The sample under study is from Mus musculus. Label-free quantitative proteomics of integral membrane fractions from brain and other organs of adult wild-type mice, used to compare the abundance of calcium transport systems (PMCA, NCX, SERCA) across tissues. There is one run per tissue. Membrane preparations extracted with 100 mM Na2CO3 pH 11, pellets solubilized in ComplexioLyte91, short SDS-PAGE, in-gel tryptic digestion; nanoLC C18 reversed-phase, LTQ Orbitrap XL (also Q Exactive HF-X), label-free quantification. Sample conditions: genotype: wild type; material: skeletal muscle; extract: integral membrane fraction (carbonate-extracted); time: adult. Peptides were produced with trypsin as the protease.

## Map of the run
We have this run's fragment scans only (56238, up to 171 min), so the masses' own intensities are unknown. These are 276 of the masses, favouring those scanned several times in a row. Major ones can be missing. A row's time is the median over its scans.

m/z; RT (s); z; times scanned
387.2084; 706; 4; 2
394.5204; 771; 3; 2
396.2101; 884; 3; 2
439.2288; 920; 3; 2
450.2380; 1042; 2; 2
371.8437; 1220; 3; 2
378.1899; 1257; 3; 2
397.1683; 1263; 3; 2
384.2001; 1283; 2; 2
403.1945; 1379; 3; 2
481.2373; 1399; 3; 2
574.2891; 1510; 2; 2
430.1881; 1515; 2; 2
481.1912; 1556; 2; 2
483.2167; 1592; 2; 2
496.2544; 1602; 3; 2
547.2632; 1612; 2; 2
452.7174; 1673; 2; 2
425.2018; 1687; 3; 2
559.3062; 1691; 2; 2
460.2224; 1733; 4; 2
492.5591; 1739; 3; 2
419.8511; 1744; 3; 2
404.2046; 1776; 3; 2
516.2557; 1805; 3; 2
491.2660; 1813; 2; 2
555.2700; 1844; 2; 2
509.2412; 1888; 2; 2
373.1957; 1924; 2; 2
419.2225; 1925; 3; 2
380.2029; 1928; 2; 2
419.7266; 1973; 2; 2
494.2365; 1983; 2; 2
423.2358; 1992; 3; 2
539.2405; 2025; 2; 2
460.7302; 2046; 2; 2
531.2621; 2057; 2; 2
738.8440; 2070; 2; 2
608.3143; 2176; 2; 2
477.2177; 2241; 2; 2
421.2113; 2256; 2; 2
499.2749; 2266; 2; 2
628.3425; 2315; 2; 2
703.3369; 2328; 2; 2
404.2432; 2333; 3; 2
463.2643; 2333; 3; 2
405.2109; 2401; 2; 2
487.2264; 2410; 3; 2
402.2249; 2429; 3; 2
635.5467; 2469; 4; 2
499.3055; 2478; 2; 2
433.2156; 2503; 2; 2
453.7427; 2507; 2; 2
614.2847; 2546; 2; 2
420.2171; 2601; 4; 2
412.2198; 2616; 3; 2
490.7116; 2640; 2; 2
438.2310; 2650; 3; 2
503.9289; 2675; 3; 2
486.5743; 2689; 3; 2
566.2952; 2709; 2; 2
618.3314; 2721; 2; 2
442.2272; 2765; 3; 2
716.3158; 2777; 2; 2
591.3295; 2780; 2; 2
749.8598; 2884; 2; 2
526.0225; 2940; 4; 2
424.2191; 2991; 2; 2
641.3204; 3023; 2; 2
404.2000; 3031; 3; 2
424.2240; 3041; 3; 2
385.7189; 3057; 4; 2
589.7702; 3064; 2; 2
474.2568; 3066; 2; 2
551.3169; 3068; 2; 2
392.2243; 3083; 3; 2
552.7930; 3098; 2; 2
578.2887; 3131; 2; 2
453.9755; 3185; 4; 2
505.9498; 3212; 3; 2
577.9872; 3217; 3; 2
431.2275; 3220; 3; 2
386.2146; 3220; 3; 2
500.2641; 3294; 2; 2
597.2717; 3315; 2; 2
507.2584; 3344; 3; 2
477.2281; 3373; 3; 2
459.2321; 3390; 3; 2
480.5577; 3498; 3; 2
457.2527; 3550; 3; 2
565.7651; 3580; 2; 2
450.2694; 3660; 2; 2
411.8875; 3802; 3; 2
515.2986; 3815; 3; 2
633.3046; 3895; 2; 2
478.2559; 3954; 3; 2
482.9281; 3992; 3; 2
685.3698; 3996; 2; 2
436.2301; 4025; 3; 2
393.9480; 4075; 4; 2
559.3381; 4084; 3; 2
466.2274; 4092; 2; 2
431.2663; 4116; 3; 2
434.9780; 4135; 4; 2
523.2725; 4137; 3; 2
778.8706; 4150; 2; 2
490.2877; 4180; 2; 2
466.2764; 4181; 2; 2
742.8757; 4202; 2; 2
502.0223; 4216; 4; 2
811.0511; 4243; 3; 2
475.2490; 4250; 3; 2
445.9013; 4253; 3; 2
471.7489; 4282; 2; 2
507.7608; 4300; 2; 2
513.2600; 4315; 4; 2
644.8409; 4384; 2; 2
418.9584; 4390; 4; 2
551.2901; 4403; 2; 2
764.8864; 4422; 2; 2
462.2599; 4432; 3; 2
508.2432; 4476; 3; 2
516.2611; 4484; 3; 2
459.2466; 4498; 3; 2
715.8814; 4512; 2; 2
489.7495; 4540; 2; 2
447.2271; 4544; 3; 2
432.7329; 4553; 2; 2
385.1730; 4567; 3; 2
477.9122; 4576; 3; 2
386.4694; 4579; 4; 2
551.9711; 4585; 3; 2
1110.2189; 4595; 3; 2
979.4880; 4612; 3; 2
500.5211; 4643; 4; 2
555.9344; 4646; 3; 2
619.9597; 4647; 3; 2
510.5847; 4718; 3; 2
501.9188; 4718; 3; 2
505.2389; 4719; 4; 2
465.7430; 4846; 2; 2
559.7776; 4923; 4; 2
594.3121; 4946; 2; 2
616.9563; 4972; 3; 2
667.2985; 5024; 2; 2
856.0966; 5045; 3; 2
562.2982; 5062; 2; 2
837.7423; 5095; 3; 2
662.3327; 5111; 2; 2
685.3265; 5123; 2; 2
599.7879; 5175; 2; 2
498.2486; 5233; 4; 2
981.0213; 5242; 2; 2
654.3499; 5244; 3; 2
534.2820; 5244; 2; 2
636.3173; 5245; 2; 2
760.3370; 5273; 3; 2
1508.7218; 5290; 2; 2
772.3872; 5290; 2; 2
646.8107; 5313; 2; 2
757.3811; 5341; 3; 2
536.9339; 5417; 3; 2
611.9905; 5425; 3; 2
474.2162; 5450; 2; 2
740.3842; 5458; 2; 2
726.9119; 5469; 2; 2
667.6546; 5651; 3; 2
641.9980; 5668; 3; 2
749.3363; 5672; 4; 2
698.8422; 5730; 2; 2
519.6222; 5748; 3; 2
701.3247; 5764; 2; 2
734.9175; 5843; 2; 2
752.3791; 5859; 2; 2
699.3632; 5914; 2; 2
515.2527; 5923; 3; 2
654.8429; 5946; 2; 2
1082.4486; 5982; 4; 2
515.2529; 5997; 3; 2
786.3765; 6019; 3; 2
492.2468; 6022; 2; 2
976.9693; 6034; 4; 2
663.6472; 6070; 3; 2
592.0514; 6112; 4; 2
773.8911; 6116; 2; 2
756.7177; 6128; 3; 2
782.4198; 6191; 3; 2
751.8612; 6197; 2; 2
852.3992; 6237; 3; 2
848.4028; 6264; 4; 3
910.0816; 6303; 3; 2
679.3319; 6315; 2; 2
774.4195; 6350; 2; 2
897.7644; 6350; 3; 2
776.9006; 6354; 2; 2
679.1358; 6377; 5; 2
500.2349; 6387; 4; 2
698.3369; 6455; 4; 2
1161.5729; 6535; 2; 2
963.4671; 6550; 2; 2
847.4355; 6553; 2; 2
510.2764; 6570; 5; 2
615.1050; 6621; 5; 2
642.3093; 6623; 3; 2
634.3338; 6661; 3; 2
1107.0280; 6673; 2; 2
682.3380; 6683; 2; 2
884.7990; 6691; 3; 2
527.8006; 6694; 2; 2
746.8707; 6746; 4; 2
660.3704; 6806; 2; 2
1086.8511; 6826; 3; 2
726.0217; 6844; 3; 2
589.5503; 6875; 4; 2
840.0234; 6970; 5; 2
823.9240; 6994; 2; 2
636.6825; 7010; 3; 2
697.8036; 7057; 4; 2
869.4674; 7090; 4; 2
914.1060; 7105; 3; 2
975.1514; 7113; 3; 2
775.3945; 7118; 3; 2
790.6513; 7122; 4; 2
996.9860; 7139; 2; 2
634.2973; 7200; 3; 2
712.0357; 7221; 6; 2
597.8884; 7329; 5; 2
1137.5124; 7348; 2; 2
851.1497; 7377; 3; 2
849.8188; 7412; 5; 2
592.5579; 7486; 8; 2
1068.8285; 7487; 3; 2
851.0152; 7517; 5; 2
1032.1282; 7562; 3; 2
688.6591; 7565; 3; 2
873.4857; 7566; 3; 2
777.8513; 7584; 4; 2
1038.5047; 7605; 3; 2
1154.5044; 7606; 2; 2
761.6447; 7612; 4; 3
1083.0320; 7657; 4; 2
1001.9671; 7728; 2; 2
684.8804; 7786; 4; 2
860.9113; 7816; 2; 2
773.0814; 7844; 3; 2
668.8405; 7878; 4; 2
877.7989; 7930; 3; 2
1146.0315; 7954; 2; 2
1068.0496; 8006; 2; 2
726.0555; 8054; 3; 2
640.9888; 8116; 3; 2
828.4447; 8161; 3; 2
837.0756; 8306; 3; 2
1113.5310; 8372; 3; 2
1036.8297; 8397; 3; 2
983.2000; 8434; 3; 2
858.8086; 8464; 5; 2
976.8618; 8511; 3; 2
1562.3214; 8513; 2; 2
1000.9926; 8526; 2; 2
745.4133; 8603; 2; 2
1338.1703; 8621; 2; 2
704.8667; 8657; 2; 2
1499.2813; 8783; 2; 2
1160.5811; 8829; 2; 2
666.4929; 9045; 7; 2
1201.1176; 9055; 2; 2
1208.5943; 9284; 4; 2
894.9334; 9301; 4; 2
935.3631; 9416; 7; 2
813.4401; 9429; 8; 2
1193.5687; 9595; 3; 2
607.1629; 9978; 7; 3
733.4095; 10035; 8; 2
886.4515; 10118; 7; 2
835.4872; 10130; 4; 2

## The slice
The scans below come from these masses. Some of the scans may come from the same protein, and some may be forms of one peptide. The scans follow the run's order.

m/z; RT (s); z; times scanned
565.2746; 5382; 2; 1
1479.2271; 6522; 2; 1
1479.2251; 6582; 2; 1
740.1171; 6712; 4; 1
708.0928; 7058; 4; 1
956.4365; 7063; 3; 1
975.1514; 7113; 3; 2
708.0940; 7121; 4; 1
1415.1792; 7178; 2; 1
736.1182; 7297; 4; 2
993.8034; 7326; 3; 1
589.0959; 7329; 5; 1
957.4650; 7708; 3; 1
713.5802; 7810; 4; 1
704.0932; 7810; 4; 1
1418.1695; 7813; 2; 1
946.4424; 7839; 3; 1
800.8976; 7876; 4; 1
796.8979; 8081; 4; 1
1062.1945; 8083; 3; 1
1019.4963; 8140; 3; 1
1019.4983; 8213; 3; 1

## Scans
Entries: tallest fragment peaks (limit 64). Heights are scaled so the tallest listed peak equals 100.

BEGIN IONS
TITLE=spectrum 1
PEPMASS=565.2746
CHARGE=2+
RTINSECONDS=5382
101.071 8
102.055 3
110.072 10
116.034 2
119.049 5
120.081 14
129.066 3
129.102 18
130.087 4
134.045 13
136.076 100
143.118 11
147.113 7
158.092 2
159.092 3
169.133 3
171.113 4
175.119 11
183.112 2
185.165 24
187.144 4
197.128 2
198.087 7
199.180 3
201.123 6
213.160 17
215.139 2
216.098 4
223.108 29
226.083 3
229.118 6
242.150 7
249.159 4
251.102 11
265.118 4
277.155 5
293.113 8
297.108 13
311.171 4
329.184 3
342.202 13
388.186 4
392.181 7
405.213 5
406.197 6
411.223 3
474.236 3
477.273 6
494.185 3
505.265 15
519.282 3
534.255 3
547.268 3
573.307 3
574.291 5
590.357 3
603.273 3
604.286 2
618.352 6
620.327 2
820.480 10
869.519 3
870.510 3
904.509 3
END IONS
ID: IVEYLQSYD (secure)
Explained peaks:
y1 134.05
y2 297.11
b2 213.16
b3 342.20
b4 505.27
b5 618.35
y1-H2O 116.03
y4-H2O 494.19
a2 185.17
a4 477.27
a5 590.36
internal-QS-H2O 198.09
internal-VE-CO 201.12
internal-QS 216.10
internal-SY-CO 223.11
internal-VE 229.12
internal-LQ 242.15
internal-YL-CO 249.16
internal-SY 251.10
internal-EY-CO 265.12
internal-YL 277.16
internal-EY 293.11
internal-LQS-H2O 311.17
internal-LQS 329.18
internal-EYL-H2O 388.19
internal-VEY 392.18
internal-YLQ 405.21
internal-EYL 406.20
internal-EYLQ 534.26
imm. Q 101.07
imm. E 102.06
imm. Y 136.08

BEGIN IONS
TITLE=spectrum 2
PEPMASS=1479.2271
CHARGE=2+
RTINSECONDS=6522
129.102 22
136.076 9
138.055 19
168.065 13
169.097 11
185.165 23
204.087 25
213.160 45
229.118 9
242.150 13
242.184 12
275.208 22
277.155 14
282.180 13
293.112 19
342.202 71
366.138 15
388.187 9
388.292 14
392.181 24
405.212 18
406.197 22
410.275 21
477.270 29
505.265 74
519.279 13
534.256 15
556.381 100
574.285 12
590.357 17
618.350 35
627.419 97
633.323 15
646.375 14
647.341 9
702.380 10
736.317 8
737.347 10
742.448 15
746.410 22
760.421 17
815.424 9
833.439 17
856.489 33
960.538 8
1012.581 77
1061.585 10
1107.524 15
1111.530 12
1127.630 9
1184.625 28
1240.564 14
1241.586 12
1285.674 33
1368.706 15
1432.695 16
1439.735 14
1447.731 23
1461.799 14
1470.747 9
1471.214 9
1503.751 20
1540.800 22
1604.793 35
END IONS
Relative to scan 1, the neutral mass is about 1827.90 Da heavier. The peaks in common include scan 1's b2, b3, b4 and b5.
ID: IVEYLQSYDEITAM[Oxidation]TGDGVNDAPALKK (secure)
Explained peaks:
y2 275.21
y3 388.29
y5 556.38
y6 627.42
y7 742.45
y8 856.49
y10 1012.58
y12 1184.63
y13 1285.67
y15 1503.75
y16 1604.79
b2 213.16
b3 342.20
b4 505.27
b5 618.35
b6 746.41
b7 833.44
b9 1111.53
b10 1240.56
y1-H2O 129.10
y14-CH4SO 1368.71
y16-CH4SO 1540.80
b7-H2O 815.42
a2 185.17
a4 477.27
a5 590.36
internal-AP 169.10
internal-VE 229.12
internal-LQ 242.15
internal-LK 242.18
internal-YL 277.16
internal-PAL 282.18
internal-EY 293.11
internal-EYL-H2O 388.19
internal-VEY 392.18
internal-YLQ 405.21
internal-EYL 406.20
internal-PALK 410.28
internal-EYLQ 534.26
imm. Y 136.08

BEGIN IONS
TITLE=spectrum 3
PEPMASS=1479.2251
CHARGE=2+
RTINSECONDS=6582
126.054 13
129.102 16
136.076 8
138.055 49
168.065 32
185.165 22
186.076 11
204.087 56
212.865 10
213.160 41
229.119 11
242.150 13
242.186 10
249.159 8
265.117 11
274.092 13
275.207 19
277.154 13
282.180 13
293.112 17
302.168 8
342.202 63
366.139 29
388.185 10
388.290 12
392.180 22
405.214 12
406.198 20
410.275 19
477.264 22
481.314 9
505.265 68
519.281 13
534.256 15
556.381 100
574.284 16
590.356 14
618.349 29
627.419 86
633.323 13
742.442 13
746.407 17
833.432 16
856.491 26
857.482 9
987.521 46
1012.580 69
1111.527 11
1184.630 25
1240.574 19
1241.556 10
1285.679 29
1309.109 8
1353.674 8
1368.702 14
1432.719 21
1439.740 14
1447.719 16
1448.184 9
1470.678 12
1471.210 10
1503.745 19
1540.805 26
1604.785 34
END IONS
Same precursor as scan 2. Recurring here: scan 2's y6, y7, y8, y10, y12, y13, y15 and y16.
ID: IVEYLQSYDEITAM[Oxidation]TGDGVNDAPALKK (secure)
Explained peaks:
y2 275.21
y3 388.29
y5 556.38
y6 627.42
y7 742.44
y8 856.49
y10 1012.58
y12 1184.63
y13 1285.68
y14 1432.72
y15 1503.75
y16 1604.79
b2 213.16
b3 342.20
b4 505.27
b5 618.35
b6 746.41
b7 833.43
b9 1111.53
b10 1240.57
b11 1353.67
y1-H2O 129.10
y14-CH4SO 1368.70
y15-CH4SO 1439.74
y16-CH4SO 1540.81
a2 185.17
a5 590.36
internal-VE 229.12
internal-LQ 242.15
internal-LK 242.19
internal-YL-CO 249.16
internal-EY-CO 265.12
internal-YL 277.15
internal-PAL 282.18
internal-EY 293.11
internal-EYL-H2O 388.19
internal-VEY 392.18
internal-YLQ 405.21
internal-EYL 406.20
internal-PALK 410.28
internal-EYLQ 534.26
imm. Y 136.08

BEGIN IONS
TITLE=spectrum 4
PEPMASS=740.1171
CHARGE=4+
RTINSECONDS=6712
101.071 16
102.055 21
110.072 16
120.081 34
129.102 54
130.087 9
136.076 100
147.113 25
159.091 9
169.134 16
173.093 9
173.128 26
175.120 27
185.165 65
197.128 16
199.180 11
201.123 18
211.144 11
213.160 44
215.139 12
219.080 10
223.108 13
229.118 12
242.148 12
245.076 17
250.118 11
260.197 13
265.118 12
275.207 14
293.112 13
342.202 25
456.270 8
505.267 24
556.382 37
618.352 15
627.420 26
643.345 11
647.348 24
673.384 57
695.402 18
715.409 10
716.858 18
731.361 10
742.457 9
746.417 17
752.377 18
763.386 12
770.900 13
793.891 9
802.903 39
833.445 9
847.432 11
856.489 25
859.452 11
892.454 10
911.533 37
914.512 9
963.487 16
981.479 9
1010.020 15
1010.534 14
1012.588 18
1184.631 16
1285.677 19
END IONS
The same neutral mass as scan 2, at another charge, but 3 min later. The peaks in common include scan 2's y2, y5, y6, y7, y8, y10, y12 and y13.
ID: IVEYLQSYDEITAM[Oxidation]TGDGVNDAPALKK (secure)
Explained peaks:
y1 147.11
y2 275.21
y5 556.38
y6 627.42
y7 742.46
y8 856.49
y10 1012.59
y12 1184.63
y13 1285.68
y13++ 643.35
y14++ 716.86
y15++ 752.38
y16++ 802.90
y17++ 859.45
y19++ 981.48
b2 213.16
b3 342.20
b4 505.27
b5 618.35
b6 746.42
b7 833.45
y1-H2O 129.10
y1-NH3 130.09
y16-CH4SO++ 770.90
y16-H2O++ 793.89
a2 185.17
internal-TA 173.09
internal-IT-H2O 197.13
internal-VE-CO 201.12
internal-IT 215.14
internal-AM[Oxidation] 219.08
internal-VE 229.12
internal-LQ 242.15
internal-DE 245.08
internal-EY-CO 265.12
internal-EY 293.11
imm. Q 101.07
imm. E 102.06
imm. Y 136.08

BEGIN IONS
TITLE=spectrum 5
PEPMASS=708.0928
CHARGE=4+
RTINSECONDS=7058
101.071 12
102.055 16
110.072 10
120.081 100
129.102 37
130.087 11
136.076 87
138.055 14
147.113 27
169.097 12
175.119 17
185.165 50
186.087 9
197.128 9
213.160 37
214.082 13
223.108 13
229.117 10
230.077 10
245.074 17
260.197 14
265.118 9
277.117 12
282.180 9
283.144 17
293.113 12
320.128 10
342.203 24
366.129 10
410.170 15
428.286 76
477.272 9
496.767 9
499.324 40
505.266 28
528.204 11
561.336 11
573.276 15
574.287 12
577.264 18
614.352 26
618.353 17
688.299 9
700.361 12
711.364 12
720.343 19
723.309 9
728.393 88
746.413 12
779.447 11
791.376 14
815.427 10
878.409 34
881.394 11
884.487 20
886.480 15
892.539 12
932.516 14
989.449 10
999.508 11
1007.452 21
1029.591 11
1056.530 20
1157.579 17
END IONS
Against scan 3, this peptide measures about 128.09 Da lighter. Shared peaks include that scan's b2, b3, b4, b5 and b6. Shifted by that mass: scan 3's y2 to 147.11 (y1 here), y3 to 260.20 (y2 here), y5 to 428.29 (y4 here), y6 to 499.32 (y5 here), y7 to 614.35 (y6 here).
ID: IVEYLQSYDEITAM[Oxidation]TGDGVNDAPALK (secure)
Explained peaks:
y1 147.11
y2 260.20
y4 428.29
y5 499.32
y6 614.35
y7 728.39
y9 884.49
y10 999.51
y11 1056.53
y12 1157.58
b2 213.16
b3 342.20
b4 505.27
b5 618.35
b6 746.41
y1-H2O 129.10
y1-NH3 130.09
y7-NH3 711.36
b7-H2O 815.43
a2 185.17
a4 477.27
internal-AP 169.10
internal-VE 229.12
internal-ND 230.08
internal-EY-CO 265.12
internal-PAL 282.18
internal-EY 293.11
internal-TAM[Oxidation] 320.13
internal-SYD 366.13
imm. Q 101.07
imm. E 102.06
imm. Y 136.08

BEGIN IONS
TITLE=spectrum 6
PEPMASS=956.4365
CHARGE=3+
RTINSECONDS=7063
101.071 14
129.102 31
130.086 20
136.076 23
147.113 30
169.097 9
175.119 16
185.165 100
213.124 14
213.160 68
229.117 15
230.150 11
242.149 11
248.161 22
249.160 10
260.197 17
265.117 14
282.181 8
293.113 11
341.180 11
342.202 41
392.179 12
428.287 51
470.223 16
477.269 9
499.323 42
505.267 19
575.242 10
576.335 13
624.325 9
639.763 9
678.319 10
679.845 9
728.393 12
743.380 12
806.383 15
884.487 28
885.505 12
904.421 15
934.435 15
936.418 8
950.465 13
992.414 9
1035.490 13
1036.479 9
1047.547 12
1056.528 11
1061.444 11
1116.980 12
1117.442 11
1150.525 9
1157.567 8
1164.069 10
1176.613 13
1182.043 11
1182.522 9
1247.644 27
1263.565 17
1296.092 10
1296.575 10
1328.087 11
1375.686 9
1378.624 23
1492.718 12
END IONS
Relative to scan 5, the neutral mass is about 37.95 Da heavier. The peaks in common include that scan's y1, y2, y4, y5, y7, y9, y11 and y12.
ID: IVEYLQSYDEITAM[Oxidation]TGDGVNDAPALK plus a calcium ion in place of two protons (+37.947 Da), site not determined (probable)
Explained peaks:
y1 147.11
y2 260.20
y4 428.29
y5 499.32
y7 728.39
y9 884.49
y11 1056.53
y12 1157.57
y18++ 936.42
y20++ 1061.44
y22++ 1182.04
y23++ 1263.57
y24++ 1328.09
b2 213.16
b3 342.20
b4 505.27
y1-H2O 129.10
y1-NH3 130.09
y21-NH3++ 1116.98
a2 185.17
a4 477.27
internal-AP 169.10
internal-VE 229.12
internal-LQ 242.15
internal-EY-CO 265.12
internal-PAL 282.18
internal-EY 293.11
internal-VEY 392.18
imm. Q 101.07
imm. Y 136.08

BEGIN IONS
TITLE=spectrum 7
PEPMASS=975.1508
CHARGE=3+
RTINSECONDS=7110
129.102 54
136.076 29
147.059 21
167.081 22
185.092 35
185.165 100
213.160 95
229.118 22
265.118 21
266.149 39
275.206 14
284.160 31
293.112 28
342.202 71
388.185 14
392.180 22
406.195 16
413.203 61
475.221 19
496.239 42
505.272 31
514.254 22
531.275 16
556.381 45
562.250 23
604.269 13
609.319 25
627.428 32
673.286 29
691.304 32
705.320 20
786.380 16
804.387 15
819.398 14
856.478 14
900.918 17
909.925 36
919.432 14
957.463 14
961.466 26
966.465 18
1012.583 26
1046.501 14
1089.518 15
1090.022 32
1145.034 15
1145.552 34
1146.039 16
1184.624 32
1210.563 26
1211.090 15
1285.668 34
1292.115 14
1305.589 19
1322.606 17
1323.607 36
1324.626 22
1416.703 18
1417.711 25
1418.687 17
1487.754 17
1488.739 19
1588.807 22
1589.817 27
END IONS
Against scan 3, the neutral mass is about 34.01 Da lighter. The peaks in common include scan 3's b4, y2, y5, y6, y8, y10, y12 and y13.
ID: IVEYLQSYD[Dehydrated]EITAMTGDGVNDAPALKK (uncertain); alternatively IVEYLQS[Dehydrated]YDEITAMTGDGVNDAPALKK (outside chance); alternatively IVEYLQSYDE[Dehydrated]ITAMTGDGVNDAPALKK (outside chance)
Explained peaks for the first candidate:
y2 275.21
y5 556.38
y6 627.43
y8 856.48
y10 1012.58
y12 1184.62
y13 1285.67
y14 1416.70
y15 1487.75
y16 1588.81
y21++ 1089.52
b2 213.16
b3 342.20
b4 505.27
y1-H2O 129.10
y16-NH3++ 786.38
y22-NH3++ 1145.03
b12-H2O 1418.69
a2 185.17
internal-EYL-H2O 388.19
internal-VEY 392.18
internal-EYL 406.20
imm. Y 136.08
y21++ 13C 1090.02
y14 13C 1417.71
y16 13C 1589.82

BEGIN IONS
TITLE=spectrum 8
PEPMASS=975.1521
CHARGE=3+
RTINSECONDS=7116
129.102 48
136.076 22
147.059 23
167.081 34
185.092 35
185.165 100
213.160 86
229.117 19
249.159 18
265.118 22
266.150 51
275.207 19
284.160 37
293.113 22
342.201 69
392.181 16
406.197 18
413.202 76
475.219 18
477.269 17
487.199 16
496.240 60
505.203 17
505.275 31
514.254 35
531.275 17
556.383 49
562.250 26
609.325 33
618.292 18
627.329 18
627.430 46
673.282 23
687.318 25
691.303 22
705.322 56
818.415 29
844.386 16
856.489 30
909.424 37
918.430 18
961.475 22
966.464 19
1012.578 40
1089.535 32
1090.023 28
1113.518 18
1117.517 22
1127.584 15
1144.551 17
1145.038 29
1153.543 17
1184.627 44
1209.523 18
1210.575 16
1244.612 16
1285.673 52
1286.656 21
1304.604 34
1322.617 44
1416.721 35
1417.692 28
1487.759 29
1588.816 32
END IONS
ID: IVEYLQSYD[Dehydrated]EITAMTGDGVNDAPALKK (uncertain); alternatively IVEYLQS[Dehydrated]YDEITAMTGDGVNDAPALKK (outside chance); alternatively IVEYLQSYDE[Dehydrated]ITAMTGDGVNDAPALKK (outside chance)
Explained peaks for the first candidate:
y2 275.21
y5 556.38
y6 627.43
y8 856.49
y10 1012.58
y11 1127.58
y12 1184.63
y13 1285.67
y14 1416.72
y15 1487.76
y16 1588.82
y21++ 1089.54
y22++ 1153.54
b2 213.16
b3 342.20
b4 505.28
y1-H2O 129.10
y22-H2O++ 1144.55
y22-NH3++ 1145.04
a2 185.17
a4 477.27
internal-VEY 392.18
internal-EYL 406.20
imm. Y 136.08

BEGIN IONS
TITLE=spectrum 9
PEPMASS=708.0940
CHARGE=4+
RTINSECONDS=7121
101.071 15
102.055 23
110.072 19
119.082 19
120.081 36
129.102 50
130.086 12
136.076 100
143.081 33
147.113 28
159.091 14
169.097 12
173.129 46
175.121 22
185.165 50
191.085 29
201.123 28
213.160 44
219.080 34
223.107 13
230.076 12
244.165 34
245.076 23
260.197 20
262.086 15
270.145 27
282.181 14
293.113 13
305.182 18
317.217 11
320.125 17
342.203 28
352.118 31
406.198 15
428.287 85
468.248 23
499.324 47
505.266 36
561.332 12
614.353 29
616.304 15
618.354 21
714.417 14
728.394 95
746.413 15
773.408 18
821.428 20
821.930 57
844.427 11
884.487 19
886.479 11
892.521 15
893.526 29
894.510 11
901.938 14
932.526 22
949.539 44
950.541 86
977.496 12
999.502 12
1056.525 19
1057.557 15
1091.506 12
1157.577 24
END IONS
Same precursor as scan 5. Recurring here: scan 5's y4, y5, y6, y7, y9, y10, y11 and y12.
ID: IVEYLQSYDEITAM[Oxidation]TGDGVNDAPALK (secure)
Explained peaks:
y1 147.11
y2 260.20
y4 428.29
y5 499.32
y6 614.35
y7 728.39
y9 884.49
y10 999.50
y11 1056.53
y12 1157.58
b2 213.16
b3 342.20
b4 505.27
b5 618.35
b6 746.41
y1-H2O 129.10
y1-NH3 130.09
a2 185.17
internal-GDG 230.08
internal-PAL 282.18
internal-TAM[Oxidation] 320.13
internal-EYL 406.20
imm. Q 101.07
imm. E 102.06
imm. Y 136.08

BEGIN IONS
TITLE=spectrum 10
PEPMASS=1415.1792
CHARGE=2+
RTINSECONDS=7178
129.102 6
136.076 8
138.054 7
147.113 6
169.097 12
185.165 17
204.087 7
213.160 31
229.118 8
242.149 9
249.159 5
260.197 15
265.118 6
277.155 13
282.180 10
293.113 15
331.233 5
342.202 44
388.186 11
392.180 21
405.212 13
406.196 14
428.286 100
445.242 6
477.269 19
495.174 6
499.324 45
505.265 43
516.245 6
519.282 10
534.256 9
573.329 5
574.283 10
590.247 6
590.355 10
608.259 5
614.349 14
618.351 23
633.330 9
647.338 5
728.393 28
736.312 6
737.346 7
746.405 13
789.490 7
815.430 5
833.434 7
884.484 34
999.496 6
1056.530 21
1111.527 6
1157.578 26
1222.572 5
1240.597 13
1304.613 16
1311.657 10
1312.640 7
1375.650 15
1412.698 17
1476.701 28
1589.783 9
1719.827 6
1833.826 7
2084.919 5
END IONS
Same neutral mass as scan 5, at another charge, but 2 min later. Shared peaks include that scan's y2, y4, y5, y6, y7, y9, y11 and y12.
ID: IVEYLQSYDEITAM[Oxidation]TGDGVNDAPALK (secure)
Explained peaks:
y1 147.11
y2 260.20
y3 331.23
y4 428.29
y5 499.32
y6 614.35
y7 728.39
y9 884.48
y11 1056.53
y12 1157.58
y13 1304.61
y14 1375.65
y15 1476.70
y16 1589.78
b2 213.16
b3 342.20
b4 505.27
b5 618.35
b6 746.41
b7 833.43
b9 1111.53
y1-H2O 129.10
y14-CH4SO 1311.66
y15-CH4SO 1412.70
b7-H2O 815.43
b10-H2O 1222.57
b19-NH3 2084.92
a2 185.17
a4 477.27
a5 590.36
internal-AP 169.10
internal-VE 229.12
internal-LQ 242.15
internal-YL-CO 249.16
internal-EY-CO 265.12
internal-YL 277.16
internal-PAL 282.18
internal-EY 293.11
internal-EYL-H2O 388.19
internal-VEY 392.18
internal-YLQ 405.21
internal-EYL 406.20
internal-SYDE 495.17
internal-EYLQ 534.26
imm. Y 136.08

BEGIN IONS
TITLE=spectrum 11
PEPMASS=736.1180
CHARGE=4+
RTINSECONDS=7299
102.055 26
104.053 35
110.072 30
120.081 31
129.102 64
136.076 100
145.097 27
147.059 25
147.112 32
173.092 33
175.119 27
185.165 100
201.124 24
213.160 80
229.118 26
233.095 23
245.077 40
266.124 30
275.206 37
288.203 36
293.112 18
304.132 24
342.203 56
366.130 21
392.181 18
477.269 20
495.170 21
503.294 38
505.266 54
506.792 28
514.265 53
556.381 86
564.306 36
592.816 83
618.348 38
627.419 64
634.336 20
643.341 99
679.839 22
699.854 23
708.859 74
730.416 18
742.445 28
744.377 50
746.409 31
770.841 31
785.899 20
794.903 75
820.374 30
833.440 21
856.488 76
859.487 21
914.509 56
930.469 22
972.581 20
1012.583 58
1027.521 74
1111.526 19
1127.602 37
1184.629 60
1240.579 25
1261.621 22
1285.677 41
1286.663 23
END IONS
Relative to scan 3, this peptide measures about 15.99 Da lighter. Shared peaks include scan 3's y2, y5, y6, y7, y8, y10, y12 and y13.
ID: IVEYLQSYDEITAMTGDGVNDAPALKK (secure)
Explained peaks:
y1 147.11
y2 275.21
y5 556.38
y6 627.42
y7 742.45
y8 856.49
y10 1012.58
y10++ 506.79
y11 1127.60
y11++ 564.31
y12 1184.63
y12++ 592.82
y13 1285.68
y13++ 643.34
y14++ 708.86
y15++ 744.38
y16++ 794.90
b2 213.16
b3 342.20
b4 505.27
b5 618.35
b6 746.41
b7 833.44
b9 1111.53
b10 1240.58
y1-H2O 129.10
y13-H2O++ 634.34
y14-H2O++ 699.85
y16-H2O++ 785.90
a2 185.17
a4 477.27
internal-TA-CO 145.10
internal-TA 173.09
internal-VE-CO 201.12
internal-VE 229.12
internal-MT 233.10
internal-DE 245.08
internal-EY 293.11
internal-TAM 304.13
internal-SYD 366.13
internal-VEY 392.18
internal-SYDE 495.17
imm. E 102.06
imm. M 104.05
imm. Y 136.08

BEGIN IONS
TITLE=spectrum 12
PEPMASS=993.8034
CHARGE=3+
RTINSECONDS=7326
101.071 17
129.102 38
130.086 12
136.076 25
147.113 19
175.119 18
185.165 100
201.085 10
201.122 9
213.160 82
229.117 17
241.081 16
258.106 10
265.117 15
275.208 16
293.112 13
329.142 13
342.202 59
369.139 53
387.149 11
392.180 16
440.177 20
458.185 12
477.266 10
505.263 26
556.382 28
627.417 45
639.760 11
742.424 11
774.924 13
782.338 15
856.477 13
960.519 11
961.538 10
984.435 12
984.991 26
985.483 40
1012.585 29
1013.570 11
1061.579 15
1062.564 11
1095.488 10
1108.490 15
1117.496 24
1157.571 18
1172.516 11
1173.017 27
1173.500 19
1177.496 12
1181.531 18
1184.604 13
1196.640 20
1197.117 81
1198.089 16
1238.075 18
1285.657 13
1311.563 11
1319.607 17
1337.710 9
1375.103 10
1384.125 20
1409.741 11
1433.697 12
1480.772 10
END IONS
Compared with scan 11, this peptide measures about 37.95 Da heavier. Recurring here: scan 11's b4, y1, y2, y5, y6, y8, y10 and y13.
ID: IVEYLQSYDEITAMTGDGVNDAPALKK with a calcium ion in place of two protons (+37.947 Da); the site is not settled (probable)
Explained peaks:
y1 147.11
y2 275.21
y5 556.38
y6 627.42
y8 856.48
y10 1012.59
y13 1285.66
y21++ 1117.50
y22++ 1181.53
y23++ 1238.08
y24++ 1319.61
y25++ 1384.13
b2 213.16
b3 342.20
b4 505.26
y1-H2O 129.10
y1-NH3 130.09
y21-H2O++ 1108.49
y22-H2O++ 1172.52
y22-NH3++ 1173.02
y25-H2O++ 1375.10
a2 185.17
internal-VE-CO 201.12
internal-VE 229.12
internal-EY-CO 265.12
internal-EY 293.11
internal-VEY 392.18
imm. Q 101.07
imm. Y 136.08

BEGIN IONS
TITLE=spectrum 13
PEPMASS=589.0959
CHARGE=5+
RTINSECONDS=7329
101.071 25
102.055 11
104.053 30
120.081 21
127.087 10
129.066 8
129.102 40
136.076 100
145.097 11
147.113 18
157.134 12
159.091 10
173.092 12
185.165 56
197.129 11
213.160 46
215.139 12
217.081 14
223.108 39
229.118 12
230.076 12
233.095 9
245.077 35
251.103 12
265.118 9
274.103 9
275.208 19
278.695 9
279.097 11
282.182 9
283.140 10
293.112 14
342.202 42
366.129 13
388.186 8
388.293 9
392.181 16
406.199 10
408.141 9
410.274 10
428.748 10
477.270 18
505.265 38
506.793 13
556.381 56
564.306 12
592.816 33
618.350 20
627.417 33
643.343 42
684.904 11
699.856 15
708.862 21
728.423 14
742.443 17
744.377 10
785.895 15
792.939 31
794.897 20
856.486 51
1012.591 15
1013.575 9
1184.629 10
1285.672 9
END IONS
Same neutral mass as scan 11, at another charge. The peaks in common include that scan's y11++, y12, y12++, y13, y13++, y14++, y15++ and y16++.
ID: IVEYLQSYDEITAMTGDGVNDAPALKK (secure)
Explained peaks:
y1 147.11
y2 275.21
y3 388.29
y5 556.38
y5++ 278.70
y6 627.42
y7 742.44
y8 856.49
y8++ 428.75
y10++ 506.79
y11++ 564.31
y12 1184.63
y12++ 592.82
y13 1285.67
y13++ 643.34
y14++ 708.86
y15++ 744.38
y16++ 794.90
b2 213.16
b3 342.20
b4 505.27
b5 618.35
y1-H2O 129.10
y14-H2O++ 699.86
y16-H2O++ 785.90
a2 185.17
a4 477.27
internal-TA-CO 145.10
internal-TA 173.09
internal-IT-H2O 197.13
internal-IT 215.14
internal-DE-CO 217.08
internal-SY-CO 223.11
internal-VE 229.12
internal-ND 230.08
internal-MT 233.10
internal-DE 245.08
internal-SY 251.10
internal-EY-CO 265.12
internal-TGD 274.10
internal-YD 279.10
internal-PAL 282.18
internal-EY 293.11
internal-SYD 366.13
internal-EYL-H2O 388.19
internal-VEY 392.18
internal-EYL 406.20
internal-YDE 408.14
internal-PALK 410.27
imm. Q 101.07
imm. E 102.06
imm. M 104.05
imm. Y 136.08

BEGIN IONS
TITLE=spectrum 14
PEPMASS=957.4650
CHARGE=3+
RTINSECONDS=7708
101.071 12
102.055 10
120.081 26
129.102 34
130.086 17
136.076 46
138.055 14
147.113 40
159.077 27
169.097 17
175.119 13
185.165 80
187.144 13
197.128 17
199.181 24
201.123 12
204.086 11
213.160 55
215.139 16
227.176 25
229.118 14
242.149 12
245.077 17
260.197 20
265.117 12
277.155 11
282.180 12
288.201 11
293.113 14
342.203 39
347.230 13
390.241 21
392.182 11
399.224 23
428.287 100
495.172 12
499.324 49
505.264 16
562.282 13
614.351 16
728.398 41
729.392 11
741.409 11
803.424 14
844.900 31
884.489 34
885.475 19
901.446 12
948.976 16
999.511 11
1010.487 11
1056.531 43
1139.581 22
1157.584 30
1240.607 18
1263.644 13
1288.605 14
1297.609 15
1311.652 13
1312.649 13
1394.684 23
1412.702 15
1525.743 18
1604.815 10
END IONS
ID: IVEYLQSYDE[Carbamidomethyl]ITAMTGDGVNDAPALK (outside chance); alternatively IVEYLQSYD[Carbamidomethyl]EITAMTGDGVNDAPALK (outside chance); alternatively IVE[Carbamidomethyl]YLQSYDEITAMTGDGVNDAPALK (outside chance); alternatively IVEYLQSYDEITAM[Carbamidomethyl]TGDGVNDAPALK (outside chance)
Explained peaks for the first candidate:
y1 147.11
y2 260.20
y4 428.29
y5 499.32
y6 614.35
y7 728.40
y9 884.49
y10 999.51
y11 1056.53
y12 1157.58
b2 213.16
b3 342.20
b4 505.26
y1-H2O 129.10
y1-NH3 130.09
y12-H2O 1139.58
a2 185.17
internal-TG 159.08
internal-AP 169.10
internal-IT-CO 187.14
internal-IT-H2O 197.13
internal-VE-CO 201.12
internal-IT 215.14
internal-VE 229.12
internal-LQ 242.15
internal-EY-CO 265.12
internal-YL 277.16
internal-PAL 282.18
internal-EY 293.11
internal-VEY 392.18
imm. Q 101.07
imm. E 102.06
imm. Y 136.08

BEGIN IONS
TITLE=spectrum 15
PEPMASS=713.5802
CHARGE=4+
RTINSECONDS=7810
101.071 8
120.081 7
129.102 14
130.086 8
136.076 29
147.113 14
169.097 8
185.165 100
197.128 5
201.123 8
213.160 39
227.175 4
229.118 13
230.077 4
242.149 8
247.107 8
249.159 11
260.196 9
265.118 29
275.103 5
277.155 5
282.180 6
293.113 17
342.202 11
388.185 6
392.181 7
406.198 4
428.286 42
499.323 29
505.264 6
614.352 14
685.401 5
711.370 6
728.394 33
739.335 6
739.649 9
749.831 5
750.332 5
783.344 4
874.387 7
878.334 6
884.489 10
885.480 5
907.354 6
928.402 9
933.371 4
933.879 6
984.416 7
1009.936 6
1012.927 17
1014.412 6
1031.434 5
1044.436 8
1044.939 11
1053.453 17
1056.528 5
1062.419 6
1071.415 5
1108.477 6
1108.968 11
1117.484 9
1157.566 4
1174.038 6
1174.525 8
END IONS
Relative to scan 6, this peptide measures about 16.00 Da lighter. Recurring here: scan 6's b4, y1, y2, y4, y5, y7, y9 and y11. Shifted by that mass, divided by the ion's charge: scan 6's y18++ to 928.40, y20++ to 1053.45.
ID: IVEYLQSYDEITAMTGDGVNDAPALK, carrying a calcium ion in place of two protons (+37.947 Da) at an undetermined site (probable)
Explained peaks:
y1 147.11
y2 260.20
y4 428.29
y5 499.32
y6 614.35
y7 728.39
y9 884.49
y11 1056.53
y18++ 928.40
y19++ 1009.94
y20++ 1053.45
y21++ 1117.48
b2 213.16
b3 342.20
b4 505.26
y1-H2O 129.10
y1-NH3 130.09
y7-NH3 711.37
y20-H2O++ 1044.44
y20-NH3++ 1044.94
y21-H2O++ 1108.48
y21-NH3++ 1108.97
a2 185.17
internal-AP 169.10
internal-VE-CO 201.12
internal-VE 229.12
internal-ND 230.08
internal-LQ 242.15
internal-YL-CO 249.16
internal-EY-CO 265.12
internal-EY-H2O 275.10
internal-YL 277.16
internal-PAL 282.18
internal-EY 293.11
internal-EYL-H2O 388.19
internal-VEY 392.18
internal-EYL 406.20
imm. Q 101.07
imm. Y 136.08

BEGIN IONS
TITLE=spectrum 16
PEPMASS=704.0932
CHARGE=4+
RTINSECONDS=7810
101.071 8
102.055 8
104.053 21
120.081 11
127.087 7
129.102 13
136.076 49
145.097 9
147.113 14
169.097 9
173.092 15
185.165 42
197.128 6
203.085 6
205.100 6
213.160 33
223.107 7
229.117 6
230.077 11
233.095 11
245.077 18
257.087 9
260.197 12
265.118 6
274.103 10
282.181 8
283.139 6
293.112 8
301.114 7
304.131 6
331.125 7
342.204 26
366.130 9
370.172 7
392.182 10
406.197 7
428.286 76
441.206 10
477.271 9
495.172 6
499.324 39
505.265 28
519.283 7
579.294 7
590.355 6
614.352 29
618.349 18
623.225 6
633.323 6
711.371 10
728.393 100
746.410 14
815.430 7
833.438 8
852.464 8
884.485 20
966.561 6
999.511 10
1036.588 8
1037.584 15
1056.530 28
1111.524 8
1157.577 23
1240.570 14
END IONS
Relative to scan 5, this peptide measures about 16.00 Da lighter. Shared peaks include that scan's y4, y5, y6, y7, y9, y10, y11 and y12.
ID: IVEYLQSYDEITAMTGDGVNDAPALK (secure)
Explained peaks:
y1 147.11
y2 260.20
y4 428.29
y5 499.32
y6 614.35
y7 728.39
y9 884.49
y10 999.51
y11 1056.53
y12 1157.58
y12++ 579.29
b2 213.16
b3 342.20
b4 505.27
b5 618.35
b6 746.41
b7 833.44
b9 1111.52
b10 1240.57
y1-H2O 129.10
y7-NH3 711.37
b7-H2O 815.43
a2 185.17
a4 477.27
a5 590.36
internal-TA-CO 145.10
internal-AP 169.10
internal-TA 173.09
internal-AM 203.09
internal-MT-CO 205.10
internal-VE 229.12
internal-ND 230.08
internal-MT 233.10
internal-DE 245.08
internal-EY-CO 265.12
internal-TGD 274.10
internal-PAL 282.18
internal-EY 293.11
internal-NDA 301.11
internal-TAM 304.13
internal-TGDG 331.13
internal-SYD 366.13
internal-VEY 392.18
internal-EYL 406.20
internal-SYDE 495.17
imm. Q 101.07
imm. E 102.06
imm. M 104.05
imm. Y 136.08

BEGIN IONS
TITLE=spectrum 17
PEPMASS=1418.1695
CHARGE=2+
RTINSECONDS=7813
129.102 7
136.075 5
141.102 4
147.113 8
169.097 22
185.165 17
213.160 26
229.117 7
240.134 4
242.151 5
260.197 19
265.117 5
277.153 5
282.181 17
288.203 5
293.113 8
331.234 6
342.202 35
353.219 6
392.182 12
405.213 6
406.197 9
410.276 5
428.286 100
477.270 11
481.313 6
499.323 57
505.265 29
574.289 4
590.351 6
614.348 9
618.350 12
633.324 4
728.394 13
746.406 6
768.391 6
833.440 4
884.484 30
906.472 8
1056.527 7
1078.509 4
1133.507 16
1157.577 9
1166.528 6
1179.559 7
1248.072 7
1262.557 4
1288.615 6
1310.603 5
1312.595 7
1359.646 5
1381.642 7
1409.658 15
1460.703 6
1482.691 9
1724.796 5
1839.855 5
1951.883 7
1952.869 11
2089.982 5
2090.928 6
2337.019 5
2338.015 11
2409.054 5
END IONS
Relative to scan 16, the neutral mass is about 21.98 Da heavier. Recurring here: that scan's y2, y4, y5, y6, y7, y9, y11 and y12. Shifted by that mass: that scan's b9 to 1133.51, b10 to 1262.56.
ID: IVEYLQSYDEITAMTGDGVNDAPALK and a sodium ion in place of a proton (+21.982 Da), position not fixed by the fragments (probable)
Explained peaks:
y1 147.11
y2 260.20
y3 331.23
y4 428.29
y5 499.32
y6 614.35
y7 728.39
y9 884.48
y11 1056.53
y12 1157.58
y13 1288.62
y14 1359.65
y15 1460.70
y18 1839.86
b2 213.16
b3 342.20
b4 505.27
b5 618.35
b6 746.41
b7 833.44
b9 1133.51
b10 1262.56
b21 2337.02
y1-H2O 129.10
y4-H2O 410.28
b19-NH3 2090.93
a2 185.17
a4 477.27
a5 590.35
precursor-NH3++ 1409.66
internal-AP-CO 141.10
internal-AP 169.10
internal-VE 229.12
internal-APA 240.13
internal-LQ 242.15
internal-EY-CO 265.12
internal-YL 277.15
internal-PAL 282.18
internal-EY 293.11
internal-APAL 353.22
internal-VEY 392.18
internal-YLQ 405.21
internal-EYL 406.20
imm. Y 136.08
b21 13C 2338.02

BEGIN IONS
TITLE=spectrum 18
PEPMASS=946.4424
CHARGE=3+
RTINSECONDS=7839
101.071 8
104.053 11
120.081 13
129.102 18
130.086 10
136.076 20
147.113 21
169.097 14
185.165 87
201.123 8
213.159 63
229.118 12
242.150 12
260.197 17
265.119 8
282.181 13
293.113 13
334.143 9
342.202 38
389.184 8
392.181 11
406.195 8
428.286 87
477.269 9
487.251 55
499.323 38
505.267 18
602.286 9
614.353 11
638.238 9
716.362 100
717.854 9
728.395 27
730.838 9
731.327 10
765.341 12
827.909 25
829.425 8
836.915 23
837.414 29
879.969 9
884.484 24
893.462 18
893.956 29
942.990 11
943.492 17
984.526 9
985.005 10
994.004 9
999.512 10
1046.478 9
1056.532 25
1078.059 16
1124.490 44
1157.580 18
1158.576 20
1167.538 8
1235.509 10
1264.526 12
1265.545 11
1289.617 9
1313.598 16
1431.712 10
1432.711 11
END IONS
Relative to scan 16, this peptide measures about 23.96 Da heavier. Recurring here: scan 16's y4, y5, y6, y7, y9, y10, y11 and y12. Shifted by that mass: scan 16's b10 to 1264.53.
ID: IVEYLQSYDEITAMTGDGVNDAPALK, carrying an aluminium ion in place of three protons (+23.958 Da) at an undetermined site (probable)
Explained peaks:
y1 147.11
y2 260.20
y4 428.29
y5 499.32
y6 614.35
y7 728.40
y9 884.48
y10 999.51
y11 1056.53
y12 1157.58
b2 213.16
b3 342.20
b4 505.27
b10 1264.53
y1-H2O 129.10
y1-NH3 130.09
b4-H2O 487.25
a2 185.17
a4 477.27
internal-AP 169.10
internal-VE-CO 201.12
internal-VE 229.12
internal-LQ 242.15
internal-EY-CO 265.12
internal-PAL 282.18
internal-EY 293.11
internal-VEY 392.18
internal-EYL 406.20
imm. Q 101.07
imm. M 104.05
imm. Y 136.08
y12 13C 1158.58

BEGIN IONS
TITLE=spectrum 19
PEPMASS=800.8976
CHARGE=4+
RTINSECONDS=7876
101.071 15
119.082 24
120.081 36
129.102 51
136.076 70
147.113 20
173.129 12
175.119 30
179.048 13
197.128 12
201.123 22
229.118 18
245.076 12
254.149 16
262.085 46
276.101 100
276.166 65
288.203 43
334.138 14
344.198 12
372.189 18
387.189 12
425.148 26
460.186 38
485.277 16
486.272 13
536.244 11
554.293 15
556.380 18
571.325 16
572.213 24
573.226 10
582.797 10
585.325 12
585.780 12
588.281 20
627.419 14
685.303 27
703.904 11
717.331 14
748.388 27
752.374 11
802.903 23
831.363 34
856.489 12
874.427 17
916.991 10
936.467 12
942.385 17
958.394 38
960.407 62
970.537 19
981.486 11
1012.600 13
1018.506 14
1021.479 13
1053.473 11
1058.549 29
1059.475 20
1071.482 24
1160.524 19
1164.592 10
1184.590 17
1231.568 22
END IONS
ID: S[Formyl]KIVEYLQSYDEITAM[Oxidation]TGDGVNDAPALKK (outside chance); alternatively SK[Formyl]IVEYLQSYDEITAM[Oxidation]TGDGVNDAPALKK (outside chance)
Explained peaks for the first candidate:
y1 147.11
y5 556.38
y6 627.42
y8 856.49
y15++ 752.37
y16++ 802.90
y19++ 981.49
b5 585.33
b6 748.39
y1-H2O 129.10
b9-H2O 1058.55
imm. Q 101.07
imm. Y 136.08

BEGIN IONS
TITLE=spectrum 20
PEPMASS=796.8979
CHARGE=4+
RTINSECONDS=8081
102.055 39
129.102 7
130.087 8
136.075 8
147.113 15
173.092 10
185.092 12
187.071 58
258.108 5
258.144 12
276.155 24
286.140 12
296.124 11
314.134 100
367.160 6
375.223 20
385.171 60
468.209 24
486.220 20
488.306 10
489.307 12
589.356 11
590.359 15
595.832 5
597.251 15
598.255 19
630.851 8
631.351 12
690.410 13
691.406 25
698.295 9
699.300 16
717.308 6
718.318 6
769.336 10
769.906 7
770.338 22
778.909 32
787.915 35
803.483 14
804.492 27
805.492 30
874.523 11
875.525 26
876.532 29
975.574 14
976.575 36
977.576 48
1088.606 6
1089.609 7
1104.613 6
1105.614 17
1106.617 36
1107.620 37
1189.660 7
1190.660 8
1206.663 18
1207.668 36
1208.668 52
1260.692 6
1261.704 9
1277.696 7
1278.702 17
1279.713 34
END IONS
ID: no confident match

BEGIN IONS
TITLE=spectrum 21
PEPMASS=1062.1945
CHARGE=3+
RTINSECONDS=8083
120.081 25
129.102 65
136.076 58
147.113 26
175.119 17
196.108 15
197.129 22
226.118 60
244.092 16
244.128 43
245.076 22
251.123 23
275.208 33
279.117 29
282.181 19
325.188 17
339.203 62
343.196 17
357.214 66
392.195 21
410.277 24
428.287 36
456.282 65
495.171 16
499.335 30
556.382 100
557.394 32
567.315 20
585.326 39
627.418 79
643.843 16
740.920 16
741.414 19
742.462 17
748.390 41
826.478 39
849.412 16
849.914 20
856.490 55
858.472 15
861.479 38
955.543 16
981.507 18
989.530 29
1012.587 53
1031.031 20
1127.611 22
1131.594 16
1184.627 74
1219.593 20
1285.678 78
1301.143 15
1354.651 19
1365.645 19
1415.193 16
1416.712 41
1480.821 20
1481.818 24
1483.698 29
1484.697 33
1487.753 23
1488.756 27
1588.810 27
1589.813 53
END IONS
Against scan 13, the neutral mass is about 243.12 Da heavier. Recurring here: that scan's y1, y2, y5, y6, y8, y12 and y13. Moved by the same mass: that scan's b2 to 456.28 (b4 here), b3 to 585.33 (b5 here), b4 to 748.39 (b6 here), b5 to 861.48 (b7 here).
ID: [Formyl]-SKIVEYLQSYDEITAMTGDGVNDAPALKK (probable)
Explained peaks:
y1 147.11
y2 275.21
y5 556.38
y6 627.42
y8 856.49
y10 1012.59
y11 1127.61
y12 1184.63
y13 1285.68
y14 1416.71
y15 1487.75
y16 1588.81
b2 244.13
b3 357.21
b4 456.28
b5 585.33
b6 748.39
b7 861.48
b8 989.53
b11 1354.65
b12 1483.70
b14++ 849.41
y1-H2O 129.10
b2-H2O 226.12
b3-H2O 339.20
b5-H2O 567.32
a4 428.29
internal-DE 245.08
internal-PAL 282.18
internal-PALK 410.28
internal-SYDE 495.17
imm. Y 136.08
b14++ 13C 849.91
b12 13C 1484.70
y15 13C 1488.76

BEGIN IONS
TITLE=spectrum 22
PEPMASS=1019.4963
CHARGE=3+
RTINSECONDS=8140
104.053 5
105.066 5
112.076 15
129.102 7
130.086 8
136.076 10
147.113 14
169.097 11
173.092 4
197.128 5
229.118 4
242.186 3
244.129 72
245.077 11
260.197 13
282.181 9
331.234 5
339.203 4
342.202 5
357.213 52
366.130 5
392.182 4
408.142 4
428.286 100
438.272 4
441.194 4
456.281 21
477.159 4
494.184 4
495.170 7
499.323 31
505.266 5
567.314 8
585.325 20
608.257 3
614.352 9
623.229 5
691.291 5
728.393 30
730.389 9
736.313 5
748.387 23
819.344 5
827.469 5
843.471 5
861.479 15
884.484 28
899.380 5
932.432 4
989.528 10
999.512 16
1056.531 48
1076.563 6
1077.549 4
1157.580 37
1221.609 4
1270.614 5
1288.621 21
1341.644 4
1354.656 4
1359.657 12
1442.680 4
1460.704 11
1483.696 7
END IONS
Compared with scan 21, this peptide measures about 128.09 Da lighter. The peaks in common include that scan's b4, b5, b6, b7, b8, b11, b12 and y1. Moved by the same mass: that scan's y5 to 428.29 (y4 here), y6 to 499.32 (y5 here), y8 to 728.39 (y7 here), y10 to 884.48 (y9 here), y11 to 999.51 (y10 here).
ID: SK[Formyl]IVEYLQSYDEITAMTGDGVNDAPALK (favoured); alternatively [Formyl]-SKIVEYLQSYDEITAMTGDGVNDAPALK (outside chance)
Explained peaks for the first candidate:
y1 147.11
y2 260.20
y3 331.23
y4 428.29
y5 499.32
y6 614.35
y7 728.39
y8 827.47
y9 884.48
y10 999.51
y11 1056.53
y12 1157.58
y13 1288.62
y14 1359.66
y15 1460.70
b2 244.13
b3 357.21
b4 456.28
b5 585.33
b6 748.39
b7 861.48
b8 989.53
b9 1076.56
b11 1354.66
b12 1483.70
y1-H2O 129.10
y1-NH3 130.09
y2-H2O 242.19
y13-H2O 1270.61
y14-H2O 1341.64
b3-H2O 339.20
b4-H2O 438.27
b5-H2O 567.31
b10-H2O 1221.61
internal-AP 169.10
internal-TA 173.09
internal-VE 229.12
internal-DE 245.08
internal-PAL 282.18
internal-IVE 342.20
internal-SYD 366.13
internal-VEY 392.18
internal-YDE 408.14
internal-SYDE 495.17
internal-IVEY 505.27
imm. M 104.05
imm. Y 136.08

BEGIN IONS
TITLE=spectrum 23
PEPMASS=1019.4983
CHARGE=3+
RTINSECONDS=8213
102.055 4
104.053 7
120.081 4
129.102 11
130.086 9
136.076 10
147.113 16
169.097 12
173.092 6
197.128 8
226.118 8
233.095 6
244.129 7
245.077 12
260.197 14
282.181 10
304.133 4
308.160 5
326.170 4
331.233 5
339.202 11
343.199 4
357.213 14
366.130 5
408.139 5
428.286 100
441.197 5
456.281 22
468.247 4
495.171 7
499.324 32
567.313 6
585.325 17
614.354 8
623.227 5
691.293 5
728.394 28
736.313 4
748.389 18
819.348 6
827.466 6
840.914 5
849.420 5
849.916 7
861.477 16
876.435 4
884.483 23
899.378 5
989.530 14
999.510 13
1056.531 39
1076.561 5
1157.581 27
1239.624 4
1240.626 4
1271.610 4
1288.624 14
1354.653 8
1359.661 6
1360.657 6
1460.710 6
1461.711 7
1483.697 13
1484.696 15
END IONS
Relative to scan 21, the neutral mass is about 128.09 Da lighter. Shared peaks include scan 21's b5, b6, b7, b8, b11, b12, b14++ and y1. Shifted by that mass: scan 21's y5 to 428.29 (y4 here), y6 to 499.32 (y5 here), y8 to 728.39 (y7 here), y10 to 884.48 (y9 here), y11 to 999.51 (y10 here).
ID: [Formyl]-SKIVEYLQSYDEITAMTGDGVNDAPALK (favoured); alternatively S[Formyl]KIVEYLQSYDEITAMTGDGVNDAPALK (outside chance)
Explained peaks for the first candidate:
y1 147.11
y2 260.20
y3 331.23
y4 428.29
y5 499.32
y6 614.35
y7 728.39
y8 827.47
y9 884.48
y10 999.51
y11 1056.53
y12 1157.58
y13 1288.62
y14 1359.66
y15 1460.71
b2 244.13
b3 357.21
b4 456.28
b5 585.33
b6 748.39
b7 861.48
b8 989.53
b9 1076.56
b10 1239.62
b11 1354.65
b12 1483.70
b14++ 849.42
y1-H2O 129.10
y1-NH3 130.09
b2-H2O 226.12
b3-H2O 339.20
b5-H2O 567.31
internal-AP 169.10
internal-TA 173.09
internal-MT 233.10
internal-DE 245.08
internal-PAL 282.18
internal-TAM 304.13
internal-SYD 366.13
internal-YDE 408.14
internal-SYDE 495.17
imm. E 102.06
imm. M 104.05
imm. Y 136.08
b14++ 13C 849.92
b10 13C 1240.63
y14 13C 1360.66
y15 13C 1461.71
b12 13C 1484.70

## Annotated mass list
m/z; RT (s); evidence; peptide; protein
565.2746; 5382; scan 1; IVEYLQSYD; Atp2a1
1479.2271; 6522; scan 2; IVEYLQSYDEITAM[Oxidation]TGDGVNDAPALKK; Atp2a1
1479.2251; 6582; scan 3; IVEYLQSYDEITAM[Oxidation]TGDGVNDAPALKK; Atp2a1
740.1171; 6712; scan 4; IVEYLQSYDEITAM[Oxidation]TGDGVNDAPALKK; Atp2a1
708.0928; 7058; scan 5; IVEYLQSYDEITAM[Oxidation]TGDGVNDAPALK; Atp2a1
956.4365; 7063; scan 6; IVEYLQSYDEITAM[Oxidation]TGDGVNDAPALK with a calcium ion in place of two protons (+37.947 Da) (unlocalised); Atp2a1
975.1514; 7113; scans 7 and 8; IVEYLQSYD[Dehydrated]EITAMTGDGVNDAPALKK (site uncertain); Atp2a1
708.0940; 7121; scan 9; IVEYLQSYDEITAM[Oxidation]TGDGVNDAPALK; Atp2a1
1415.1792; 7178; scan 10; IVEYLQSYDEITAM[Oxidation]TGDGVNDAPALK; Atp2a1
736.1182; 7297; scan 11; IVEYLQSYDEITAMTGDGVNDAPALKK; Atp2a1
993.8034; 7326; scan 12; IVEYLQSYDEITAMTGDGVNDAPALKK with a calcium ion in place of two protons (+37.947 Da) (unlocalised); Atp2a1
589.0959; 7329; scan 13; IVEYLQSYDEITAMTGDGVNDAPALKK; Atp2a1
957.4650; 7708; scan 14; IVEYLQSYDE[Carbamidomethyl]ITAMTGDGVNDAPALK (only a guess); Atp2a1, if the peptide is right
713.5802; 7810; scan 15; IVEYLQSYDEITAMTGDGVNDAPALK and a calcium ion in place of two protons (+37.947 Da), position not fixed by the fragments; Atp2a1
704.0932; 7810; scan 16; IVEYLQSYDEITAMTGDGVNDAPALK; Atp2a1
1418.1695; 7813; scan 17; IVEYLQSYDEITAMTGDGVNDAPALK and a sodium ion in place of a proton (+21.982 Da), position not fixed by the fragments; Atp2a1
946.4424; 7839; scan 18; IVEYLQSYDEITAMTGDGVNDAPALK with an aluminium ion in place of three protons (+23.958 Da) (unlocalised); Atp2a1
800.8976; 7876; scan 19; S[Formyl]KIVEYLQSYDEITAM[Oxidation]TGDGVNDAPALKK (only a guess); Atp2a1, if the peptide is right
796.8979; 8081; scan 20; unknown; -
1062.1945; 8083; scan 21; [Formyl]-SKIVEYLQSYDEITAMTGDGVNDAPALKK; Atp2a1
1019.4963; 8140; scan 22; SK[Formyl]IVEYLQSYDEITAMTGDGVNDAPALK (site uncertain); Atp2a1
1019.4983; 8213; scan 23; [Formyl]-SKIVEYLQSYDEITAMTGDGVNDAPALK (site uncertain); Atp2a1

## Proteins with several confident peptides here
- Scans 1, 2, 3, 4, 5, 6, 7, 9, 10, 11, 12, 13, 15, 16, 17, 18, 21, 22 and 23: 5 peptides of Sarcoplasmic/endoplasmic reticulum calcium ATPase 1 (Atp2a1, Q8R429). These scans cover residues 685-713 of its 994 residues. Scans 8, 14 and 19 may belong here too.